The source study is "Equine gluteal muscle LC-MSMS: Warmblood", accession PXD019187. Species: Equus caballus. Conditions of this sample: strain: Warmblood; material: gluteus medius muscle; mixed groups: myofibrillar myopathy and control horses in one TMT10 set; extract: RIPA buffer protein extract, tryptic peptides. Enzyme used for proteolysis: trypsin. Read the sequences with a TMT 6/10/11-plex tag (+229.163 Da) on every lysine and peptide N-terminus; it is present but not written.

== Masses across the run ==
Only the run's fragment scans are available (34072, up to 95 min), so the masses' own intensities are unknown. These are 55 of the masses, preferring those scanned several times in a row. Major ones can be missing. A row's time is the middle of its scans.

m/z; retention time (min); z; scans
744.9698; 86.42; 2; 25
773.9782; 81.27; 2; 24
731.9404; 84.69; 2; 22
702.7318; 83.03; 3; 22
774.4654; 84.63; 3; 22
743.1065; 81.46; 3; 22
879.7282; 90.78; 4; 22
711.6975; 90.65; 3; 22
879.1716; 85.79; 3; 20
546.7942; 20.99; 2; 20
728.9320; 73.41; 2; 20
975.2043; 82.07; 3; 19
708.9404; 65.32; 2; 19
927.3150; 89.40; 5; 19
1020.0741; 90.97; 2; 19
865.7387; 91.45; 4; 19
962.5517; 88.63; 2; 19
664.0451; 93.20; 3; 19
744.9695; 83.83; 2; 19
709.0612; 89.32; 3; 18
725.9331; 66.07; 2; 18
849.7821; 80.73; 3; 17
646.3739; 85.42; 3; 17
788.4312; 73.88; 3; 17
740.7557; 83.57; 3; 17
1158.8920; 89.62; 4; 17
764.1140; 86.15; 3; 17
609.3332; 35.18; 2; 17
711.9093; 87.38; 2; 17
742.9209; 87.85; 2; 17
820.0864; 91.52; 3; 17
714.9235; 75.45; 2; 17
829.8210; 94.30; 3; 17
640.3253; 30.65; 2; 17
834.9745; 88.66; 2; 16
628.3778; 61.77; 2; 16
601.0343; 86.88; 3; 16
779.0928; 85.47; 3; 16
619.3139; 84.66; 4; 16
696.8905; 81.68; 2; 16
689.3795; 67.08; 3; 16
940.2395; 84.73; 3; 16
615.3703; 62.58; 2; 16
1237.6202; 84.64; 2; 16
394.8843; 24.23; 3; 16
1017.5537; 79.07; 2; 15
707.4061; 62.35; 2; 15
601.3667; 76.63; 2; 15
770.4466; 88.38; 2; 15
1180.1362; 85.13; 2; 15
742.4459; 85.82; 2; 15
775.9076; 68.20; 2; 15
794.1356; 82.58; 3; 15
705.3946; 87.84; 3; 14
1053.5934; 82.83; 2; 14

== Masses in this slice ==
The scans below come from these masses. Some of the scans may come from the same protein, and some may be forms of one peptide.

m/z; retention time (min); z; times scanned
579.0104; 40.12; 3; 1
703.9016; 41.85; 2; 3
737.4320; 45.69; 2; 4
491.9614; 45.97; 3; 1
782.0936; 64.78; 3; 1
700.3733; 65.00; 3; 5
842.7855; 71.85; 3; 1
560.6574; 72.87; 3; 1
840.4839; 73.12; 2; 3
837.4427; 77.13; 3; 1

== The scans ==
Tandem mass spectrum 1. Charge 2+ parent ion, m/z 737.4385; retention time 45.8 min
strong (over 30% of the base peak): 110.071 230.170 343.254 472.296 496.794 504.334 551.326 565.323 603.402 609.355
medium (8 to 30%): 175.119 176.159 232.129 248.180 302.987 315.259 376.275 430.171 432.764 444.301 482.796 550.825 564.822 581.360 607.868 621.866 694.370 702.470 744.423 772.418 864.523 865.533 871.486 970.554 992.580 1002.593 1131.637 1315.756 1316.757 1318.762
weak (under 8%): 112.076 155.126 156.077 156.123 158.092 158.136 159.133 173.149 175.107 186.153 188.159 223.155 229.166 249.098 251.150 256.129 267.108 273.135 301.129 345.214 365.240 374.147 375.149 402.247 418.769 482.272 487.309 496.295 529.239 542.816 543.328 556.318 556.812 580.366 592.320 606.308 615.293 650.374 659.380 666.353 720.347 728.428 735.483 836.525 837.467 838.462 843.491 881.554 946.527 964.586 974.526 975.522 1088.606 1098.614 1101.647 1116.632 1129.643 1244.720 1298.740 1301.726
Explained peaks: immonium H 110.071; intact tag 230.170; a1 315.259; b1 343.254; y1 376.275; int. EHY 430.171; a2 444.301; b2 472.296; y2-NH3 487.309; y2 504.334; int. EHYV 529.239; a3 581.360; y3 603.402; b3 609.355; y4 702.470; a4 744.423; b4 772.418; a5 843.491; y5 865.533; b5 871.486; b6 970.554; y6 1002.593; b7 1098.614; y7 1131.637
Top candidate: IEHYVVQK, probability 0.99
Source protein: Titin (TTN, A0A9L0SSX3)

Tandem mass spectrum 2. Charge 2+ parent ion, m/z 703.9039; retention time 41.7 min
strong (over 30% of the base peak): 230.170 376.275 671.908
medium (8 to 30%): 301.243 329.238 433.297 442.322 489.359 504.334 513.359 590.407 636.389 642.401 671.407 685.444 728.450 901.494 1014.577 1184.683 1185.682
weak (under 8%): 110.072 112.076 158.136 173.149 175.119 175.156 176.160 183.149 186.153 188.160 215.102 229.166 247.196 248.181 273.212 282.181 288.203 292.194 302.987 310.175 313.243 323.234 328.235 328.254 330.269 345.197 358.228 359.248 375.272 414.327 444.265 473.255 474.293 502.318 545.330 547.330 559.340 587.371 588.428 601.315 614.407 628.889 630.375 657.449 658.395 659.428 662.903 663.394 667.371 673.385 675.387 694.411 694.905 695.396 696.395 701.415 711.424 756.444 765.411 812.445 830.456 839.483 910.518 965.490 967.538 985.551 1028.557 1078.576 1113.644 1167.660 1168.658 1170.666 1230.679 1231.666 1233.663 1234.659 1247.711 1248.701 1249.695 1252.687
Explained peaks: intact tag 230.170; a1 301.243; b1 329.238; y1-NH3 359.248; y1 376.275; a2 414.327; y2 433.297; b2 442.322; y3 504.334; b3 513.359; y4-CH4SO 587.371; a4 614.407; b4 642.401; precursor-CH4SO^2 671.908; precursor-H2O^2 694.905; precursor-NH3^2 695.396; y5-CH4SO 701.415; a5 728.450; b5 756.444; y5 765.411; y6-CH4SO 830.456; b6-CH4SO 839.483; y7-CH4SO 901.494; b7-CH4SO 910.518; y7 965.490; b8-CH4SO 967.538; y8-CH4SO 1014.577; y8 1078.576
Top candidate: VIAENM(ox)AGK, probability 0.99
Source protein: Titin (TTN, A0A9L0SSX3)

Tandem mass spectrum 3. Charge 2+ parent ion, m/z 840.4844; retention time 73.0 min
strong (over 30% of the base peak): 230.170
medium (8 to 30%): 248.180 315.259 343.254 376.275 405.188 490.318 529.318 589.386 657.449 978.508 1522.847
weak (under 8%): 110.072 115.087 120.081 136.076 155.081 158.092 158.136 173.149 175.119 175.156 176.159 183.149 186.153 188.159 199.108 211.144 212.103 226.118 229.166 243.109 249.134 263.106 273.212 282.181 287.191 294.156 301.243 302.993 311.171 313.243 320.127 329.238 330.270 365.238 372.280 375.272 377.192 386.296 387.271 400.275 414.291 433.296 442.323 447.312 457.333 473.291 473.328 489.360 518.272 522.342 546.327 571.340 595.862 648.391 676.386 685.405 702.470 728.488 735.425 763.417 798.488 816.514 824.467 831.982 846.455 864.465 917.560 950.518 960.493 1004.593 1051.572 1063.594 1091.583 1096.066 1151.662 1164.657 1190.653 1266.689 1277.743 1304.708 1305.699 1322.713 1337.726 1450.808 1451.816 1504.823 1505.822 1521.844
Explained peaks: immonium F 120.081; intact tag 230.170; a1 315.259; b1 343.254; y1 376.275; a2 386.296; b2 414.291; y2-NH3 473.291; y2 490.318; b3 529.318; y3 589.386; a4 648.391; b4 676.386; y4 702.470; a5 735.425; b5 763.417; y5 816.514; precursor-NH3^2 831.982; b6-H2O 846.455; b6 864.465; y6 917.560; a7 950.518; b7-H2O 960.493; b7 978.508; y7 1004.593; a8 1063.594; b8 1091.583; y8 1151.662; b9 1190.653; y9 1266.689; b10 1304.708; y10 1337.726
Top candidate: IADFSTNLVNK, probability 0.99
Source protein: Titin (TTN, A0A9L0SSX3)

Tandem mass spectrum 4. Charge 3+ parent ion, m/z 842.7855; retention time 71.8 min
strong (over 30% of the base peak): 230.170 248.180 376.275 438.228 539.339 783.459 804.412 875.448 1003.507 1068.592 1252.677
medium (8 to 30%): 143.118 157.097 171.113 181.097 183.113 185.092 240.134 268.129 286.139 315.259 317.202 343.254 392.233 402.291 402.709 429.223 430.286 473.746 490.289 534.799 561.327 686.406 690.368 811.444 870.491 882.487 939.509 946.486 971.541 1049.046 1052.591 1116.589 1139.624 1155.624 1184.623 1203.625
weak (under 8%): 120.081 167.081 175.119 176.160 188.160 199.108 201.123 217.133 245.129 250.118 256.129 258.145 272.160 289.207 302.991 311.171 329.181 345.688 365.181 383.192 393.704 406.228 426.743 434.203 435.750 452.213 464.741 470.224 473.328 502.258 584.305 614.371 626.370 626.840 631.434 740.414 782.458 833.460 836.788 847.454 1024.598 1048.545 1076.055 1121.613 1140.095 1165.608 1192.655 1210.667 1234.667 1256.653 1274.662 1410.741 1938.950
Explained peaks: immonium F 120.081; int. GI-CO 143.118; int. PS-CO 157.097; int. PS-H2O 167.081; int. GI 171.113; int. PT-H2O 181.097; int. IS-H2O 183.113; int. PS 185.092; int. PT 199.108; int. IS 201.123; int. PF-CO 217.133; intact tag 230.170; int. GIS-H2O 240.134; int. PF 245.129; int. SAP 256.129; int. GIS 258.145; int. SPT-H2O 268.129; int. ISA 272.160; int. SPT 286.139; a1 315.259; int. AGIS 329.181; b1 343.254; y1 376.275; int. PSPT 383.192; y4^2 392.233; y5-H2O^2 426.743; y5^2 435.750; int. PSPTS 470.224; b2 490.289; y7^2 534.799; y2 539.339; b3 561.327; b4-CH4SO 626.370; y9^2 626.840; y3 686.406; b4 690.368; b5-CH4SO 740.414; y4 783.459; b5 804.412; a6 847.454; y5 870.491; b6 875.448; b7-CH4SO 882.487; b8-CH4SO 939.509; b7 946.486; y6 971.541; b8 1003.507; b9-CH4SO 1052.591; y7 1068.592; b9 1116.589; b10-CH4SO 1139.624; y8 1155.624; b10 1203.625; b11-CH4SO 1210.667; y9-H2O 1234.667; y9 1252.677; b11-H2O 1256.653; b11 1274.662; y11 1410.741
Top candidate: IM(ox)AENAAGISAPSPTSPFYK, probability 0.99
Source protein: Titin (TTN, A0A9L0SSX3)

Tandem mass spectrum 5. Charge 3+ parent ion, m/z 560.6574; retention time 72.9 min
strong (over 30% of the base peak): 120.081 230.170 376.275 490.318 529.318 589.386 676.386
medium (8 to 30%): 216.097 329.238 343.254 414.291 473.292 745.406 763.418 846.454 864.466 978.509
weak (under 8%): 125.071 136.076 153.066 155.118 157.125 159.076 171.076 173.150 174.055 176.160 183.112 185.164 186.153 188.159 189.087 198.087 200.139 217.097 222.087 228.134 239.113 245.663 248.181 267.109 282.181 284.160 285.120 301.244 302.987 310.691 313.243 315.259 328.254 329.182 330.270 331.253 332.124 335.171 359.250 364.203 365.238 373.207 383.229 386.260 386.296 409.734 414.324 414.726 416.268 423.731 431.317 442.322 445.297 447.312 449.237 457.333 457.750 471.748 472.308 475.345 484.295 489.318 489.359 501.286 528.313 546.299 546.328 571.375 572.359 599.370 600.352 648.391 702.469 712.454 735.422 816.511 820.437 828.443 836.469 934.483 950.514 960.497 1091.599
The same neutral mass as scan 3, in a different charge state and at about the same time. The peaks in common include scan 3's b6, b7, b8, y1, y2, y3, y4 and y5.
Explained peaks: immonium F 120.081; int. ST-H2O 171.076; int. ST 189.087; int. TN-H2O 198.087; int. NL-CO 200.139; int. TN 216.097; int. NL 228.134; intact tag 230.170; y2^2 245.663; a1 315.259; int. TNL 329.182; b1 343.254; y1-NH3 359.250; y1 376.275; a2 386.296; b2 414.291; y2-H2O 472.308; y2-NH3 473.292; y2 490.318; b3 529.318; y3-H2O 571.375; y3-NH3 572.359; y3 589.386; a4 648.391; b4 676.386; y4 702.469; a5 735.422; b5-H2O 745.406; b5 763.418; y5 816.511; a6 836.469; b6-H2O 846.454; b6 864.466; a7 950.514; b7-H2O 960.497; b7 978.509; b8 1091.599
Top candidate: IADFSTNLVNK, probability 0.99
Source protein: Titin (TTN, A0A9L0SSX3)

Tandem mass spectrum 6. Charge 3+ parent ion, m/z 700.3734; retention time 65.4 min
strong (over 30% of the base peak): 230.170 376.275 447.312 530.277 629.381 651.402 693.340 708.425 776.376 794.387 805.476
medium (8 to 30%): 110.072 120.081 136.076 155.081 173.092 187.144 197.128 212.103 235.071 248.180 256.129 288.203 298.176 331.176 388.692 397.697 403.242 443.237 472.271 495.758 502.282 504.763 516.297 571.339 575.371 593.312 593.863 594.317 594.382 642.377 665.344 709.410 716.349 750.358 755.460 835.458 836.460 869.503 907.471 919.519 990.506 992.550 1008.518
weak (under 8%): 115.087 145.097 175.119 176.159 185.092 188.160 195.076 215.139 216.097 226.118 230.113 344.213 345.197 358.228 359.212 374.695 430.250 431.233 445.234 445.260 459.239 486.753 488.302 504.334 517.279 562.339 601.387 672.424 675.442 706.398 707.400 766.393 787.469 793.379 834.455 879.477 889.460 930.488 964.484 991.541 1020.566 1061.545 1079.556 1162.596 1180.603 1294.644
Explained peaks: immonium F 120.081; immonium Y 136.076; int. TA-CO 145.097; int. PG 155.081; int. TA 173.092; int. TL-CO 187.144; int. TL-H2O 197.128; int. NP 212.103; int. TL 215.139; int. TN 216.097; intact tag 230.170; b1 345.197; y1 376.275; y6^2 403.242; y2 447.312; b3 459.239; a4 502.282; b4 530.277; y3 594.382; y4 651.402; a5 665.344; b5 693.340; y5 708.425; a6 766.393; b6-H2O 776.376; b6 794.387; y6 805.476; a7 879.477; b7-H2O 889.460; b7 907.471; y7 919.519; b8-H2O 990.506; b8 1008.518; y8 1020.566; b9-H2O 1061.545; b9 1079.556; b10-H2O 1162.596; b10 1180.603; b11 1294.644
Top candidate: DGGAYTLTATNPGGFAK, probability 0.99
Source protein: Titin (TTN, A0A9L0SSX3)

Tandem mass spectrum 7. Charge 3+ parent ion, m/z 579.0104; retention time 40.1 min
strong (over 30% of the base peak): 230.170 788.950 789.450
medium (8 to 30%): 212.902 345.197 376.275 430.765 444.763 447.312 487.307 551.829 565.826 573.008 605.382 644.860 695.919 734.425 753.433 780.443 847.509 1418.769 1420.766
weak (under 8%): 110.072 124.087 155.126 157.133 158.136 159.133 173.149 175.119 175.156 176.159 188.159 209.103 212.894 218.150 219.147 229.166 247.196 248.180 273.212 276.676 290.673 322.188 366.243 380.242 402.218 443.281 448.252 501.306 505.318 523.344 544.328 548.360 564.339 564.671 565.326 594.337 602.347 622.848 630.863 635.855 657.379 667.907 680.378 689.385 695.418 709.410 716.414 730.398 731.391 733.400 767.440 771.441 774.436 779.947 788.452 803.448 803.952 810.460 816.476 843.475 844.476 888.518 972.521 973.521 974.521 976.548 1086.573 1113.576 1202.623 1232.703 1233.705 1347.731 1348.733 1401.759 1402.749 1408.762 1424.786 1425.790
Explained peaks: intact tag 230.170; b1 345.197; y1 376.275; b3^2 380.242; b2 402.218; b4^2 444.763; y2 447.312; b5^2 501.306; int. GKE 544.328; y3 548.360; b6^2 565.826; precursor-H2O^3 573.008; b7^2 594.337; y4 605.382; b8-H2O^2 635.855; b8^2 644.860; b9^2 680.378; y9^2 695.919; y5-H2O 716.414; y5 734.425; y6 847.509; b4 888.518; y7 976.548
Top candidate: DGKELEGTAK, probability 0.99
Source protein: Titin (TTN, A0A9L0SSX3)

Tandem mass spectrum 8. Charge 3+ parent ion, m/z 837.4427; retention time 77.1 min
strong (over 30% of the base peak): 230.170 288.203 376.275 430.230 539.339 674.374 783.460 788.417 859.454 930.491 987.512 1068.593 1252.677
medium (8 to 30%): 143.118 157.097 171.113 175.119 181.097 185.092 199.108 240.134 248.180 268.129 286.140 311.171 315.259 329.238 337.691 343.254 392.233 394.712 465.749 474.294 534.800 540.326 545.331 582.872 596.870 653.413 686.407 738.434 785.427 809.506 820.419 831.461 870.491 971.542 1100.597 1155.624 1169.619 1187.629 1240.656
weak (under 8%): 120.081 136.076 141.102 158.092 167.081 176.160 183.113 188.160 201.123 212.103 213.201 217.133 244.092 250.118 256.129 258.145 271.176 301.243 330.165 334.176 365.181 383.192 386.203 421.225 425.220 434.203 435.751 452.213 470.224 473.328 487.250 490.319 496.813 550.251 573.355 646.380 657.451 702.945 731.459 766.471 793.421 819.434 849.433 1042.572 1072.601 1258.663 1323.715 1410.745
Compared with scan 4, this peptide measures about 16.03 Da lighter. The peaks in common include that scan's y5, y5^2, y6, y7, y7^2, y8, y9 and y11.
Explained peaks: immonium F 120.081; immonium Y 136.076; int. GI-CO 143.118; int. PS-CO 157.097; int. PS-H2O 167.081; int. GI 171.113; int. PT-H2O 181.097; int. IS-H2O 183.113; int. PS 185.092; int. PT 199.108; int. IS 201.123; intact tag 230.170; int. GIS-H2O 240.134; int. EN 244.092; int. SAP 256.129; int. GIS 258.145; int. SPT-H2O 268.129; int. SPT 286.140; a1 315.259; b1 343.254; y1 376.275; int. PSPT 383.192; y4^2 392.233; y5^2 435.751; int. PSPTS 470.224; b2 474.294; y7^2 534.800; y2 539.339; b3 545.331; a4 646.380; b4 674.374; y3 686.407; y4 783.460; b5 788.417; a6 831.461; b6 859.454; y5 870.491; b7 930.491; y6 971.542; b8 987.512; y7 1068.593; a9 1072.601; b9 1100.597; y8 1155.624; b10-H2O 1169.619; b10 1187.629; b11-H2O 1240.656; y9 1252.677; b11 1258.663; y10 1323.715; y11 1410.745
Top candidate: IMAENAAGISAPSPTSPFYK, probability 0.99
Source protein: Titin (TTN, A0A9L0SSX3)

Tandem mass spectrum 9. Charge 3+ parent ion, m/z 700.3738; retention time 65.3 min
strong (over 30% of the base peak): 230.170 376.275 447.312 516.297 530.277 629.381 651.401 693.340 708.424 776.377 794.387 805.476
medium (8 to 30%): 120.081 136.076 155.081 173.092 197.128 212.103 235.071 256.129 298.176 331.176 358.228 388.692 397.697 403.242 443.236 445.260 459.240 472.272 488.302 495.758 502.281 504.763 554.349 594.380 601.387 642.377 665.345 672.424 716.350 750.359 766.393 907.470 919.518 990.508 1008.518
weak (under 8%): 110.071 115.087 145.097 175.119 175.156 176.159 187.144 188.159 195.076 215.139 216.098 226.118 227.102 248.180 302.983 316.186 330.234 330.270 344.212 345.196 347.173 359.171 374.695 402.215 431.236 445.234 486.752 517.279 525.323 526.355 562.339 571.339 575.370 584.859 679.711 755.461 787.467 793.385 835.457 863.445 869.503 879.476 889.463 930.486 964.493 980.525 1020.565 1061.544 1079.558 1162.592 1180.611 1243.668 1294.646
Same precursor as scan 6 and at about the same time. The peaks in common include scan 6's y2, y3, y4, y5, y6, y6^2, y7 and y8.
Explained peaks: immonium F 120.081; immonium Y 136.076; int. TA-CO 145.097; int. PG 155.081; int. TA 173.092; int. TL-CO 187.144; int. TL-H2O 197.128; int. NP 212.103; int. TL 215.139; int. TN 216.098; intact tag 230.170; int. TLT-H2O 298.176; int. TLT 316.186; b1 345.196; int. PGGF 359.171; y1 376.275; b2 402.215; y6^2 403.242; y2 447.312; b3 459.240; a4 502.281; b4 530.277; y3 594.380; y4 651.401; a5 665.345; b5 693.340; y5 708.424; a6 766.393; b6-H2O 776.377; b6 794.387; y6 805.476; a7 879.476; b7-H2O 889.463; b7 907.470; y7 919.518; a8 980.525; b8-H2O 990.508; b8 1008.518; y8 1020.565; b9-H2O 1061.544; b9 1079.558; b10-H2O 1162.592; b10 1180.611; b11 1294.646
Top candidate: DGGAYTLTATNPGGFAK, probability 0.99
Source protein: Titin (TTN, A0A9L0SSX3)

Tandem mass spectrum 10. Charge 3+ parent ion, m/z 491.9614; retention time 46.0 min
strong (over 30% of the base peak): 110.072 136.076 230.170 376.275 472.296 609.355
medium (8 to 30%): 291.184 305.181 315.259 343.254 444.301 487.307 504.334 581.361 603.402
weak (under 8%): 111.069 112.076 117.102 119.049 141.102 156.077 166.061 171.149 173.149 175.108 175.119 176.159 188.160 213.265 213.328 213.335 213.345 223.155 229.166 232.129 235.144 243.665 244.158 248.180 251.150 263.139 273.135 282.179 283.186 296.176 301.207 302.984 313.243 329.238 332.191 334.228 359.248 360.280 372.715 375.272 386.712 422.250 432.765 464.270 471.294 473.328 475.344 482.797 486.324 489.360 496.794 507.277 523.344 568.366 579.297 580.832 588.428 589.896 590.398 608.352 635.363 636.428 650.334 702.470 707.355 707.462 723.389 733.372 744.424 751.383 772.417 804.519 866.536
The same neutral mass as scan 1, at another charge and at about the same time. The peaks in common include scan 1's b1, b2, b3, b4, y1, y2, y3 and y4.
Explained peaks: immonium H 110.072; immonium Y 136.076; intact tag 230.170; int. YV-CO 235.144; y2-NH3^2 244.158; int. YV 263.139; b3-H2O^2 296.176; b3^2 305.181; a1 315.259; b1 343.254; y1-NH3 359.248; y1 376.275; b4^2 386.712; a2 444.301; b2 472.296; y2-H2O 486.324; y2-NH3 487.307; y2 504.334; a3 581.361; y3 603.402; b3 609.355; y4 702.470; a4 744.424; b4 772.417
Top candidate: IEHYVVQK, probability 0.99
Source protein: Titin (TTN, A0A9L0SSX3)

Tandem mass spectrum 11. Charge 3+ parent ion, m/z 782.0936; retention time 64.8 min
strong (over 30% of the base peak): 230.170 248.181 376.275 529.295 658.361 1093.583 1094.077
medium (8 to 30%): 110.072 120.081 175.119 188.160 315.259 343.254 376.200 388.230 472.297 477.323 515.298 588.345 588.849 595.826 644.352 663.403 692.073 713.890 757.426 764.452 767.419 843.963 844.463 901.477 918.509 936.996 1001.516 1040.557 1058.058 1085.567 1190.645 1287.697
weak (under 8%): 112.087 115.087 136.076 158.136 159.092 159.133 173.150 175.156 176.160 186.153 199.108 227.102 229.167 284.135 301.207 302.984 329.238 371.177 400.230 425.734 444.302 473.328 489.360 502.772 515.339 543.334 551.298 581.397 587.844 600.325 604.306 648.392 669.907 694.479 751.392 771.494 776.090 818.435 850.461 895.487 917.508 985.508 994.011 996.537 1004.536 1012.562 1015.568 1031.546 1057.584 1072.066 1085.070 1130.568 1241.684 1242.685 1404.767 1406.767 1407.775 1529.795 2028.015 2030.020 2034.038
Explained peaks: immonium R-NH3 112.087; immonium W 159.092; int. PT 199.108; intact tag 230.170; a1 315.259; b1 343.254; y1 376.275; int. VSGR 400.230; a2 444.302; b2 472.297; y2 477.323; a3 515.339; b8^2 529.295; b3 543.334; y8^2 595.826; y9^2 644.352; b4 658.361; y3 663.403; y10-NH3^2 713.890; b5 757.426; y4 764.452; precursor-H2O^3 776.090; y13^2 843.963; b6 844.463; y5 895.487; b7 901.477; y15^2 936.996; y6 996.537; y16^2 1001.516; b8-NH3 1040.557; b8 1057.584; y7 1093.583; y8 1190.645; y9 1287.697
Top candidate: LEADVSGRPPPTMTWTK, probability 0.99
Source protein: Titin (TTN, A0A9L0SSX3)

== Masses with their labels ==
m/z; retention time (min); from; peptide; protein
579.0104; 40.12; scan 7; DGKELEGTAK; TTN
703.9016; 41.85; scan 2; VIAENM(ox)AGK; TTN
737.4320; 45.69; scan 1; IEHYVVQK; TTN
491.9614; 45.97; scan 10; IEHYVVQK; TTN
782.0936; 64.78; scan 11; LEADVSGRPPPTMTWTK; TTN
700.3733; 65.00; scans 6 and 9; DGGAYTLTATNPGGFAK; TTN
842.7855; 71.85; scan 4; IM(ox)AENAAGISAPSPTSPFYK; TTN
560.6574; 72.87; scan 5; IADFSTNLVNK; TTN
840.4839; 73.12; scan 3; IADFSTNLVNK; TTN
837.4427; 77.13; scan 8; IMAENAAGISAPSPTSPFYK; TTN

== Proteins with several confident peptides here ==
- Scans 1, 2, 3, 4, 5, 6, 7, 8, 9, 10 and 11: 7 peptides of Titin (TTN, A0A9L0SSX3). These scans cover residues 21265-21273, 21413-21439, 21444-21454, 21460-21476, 21519-21526 and 21661-21680 of its 33401 residues.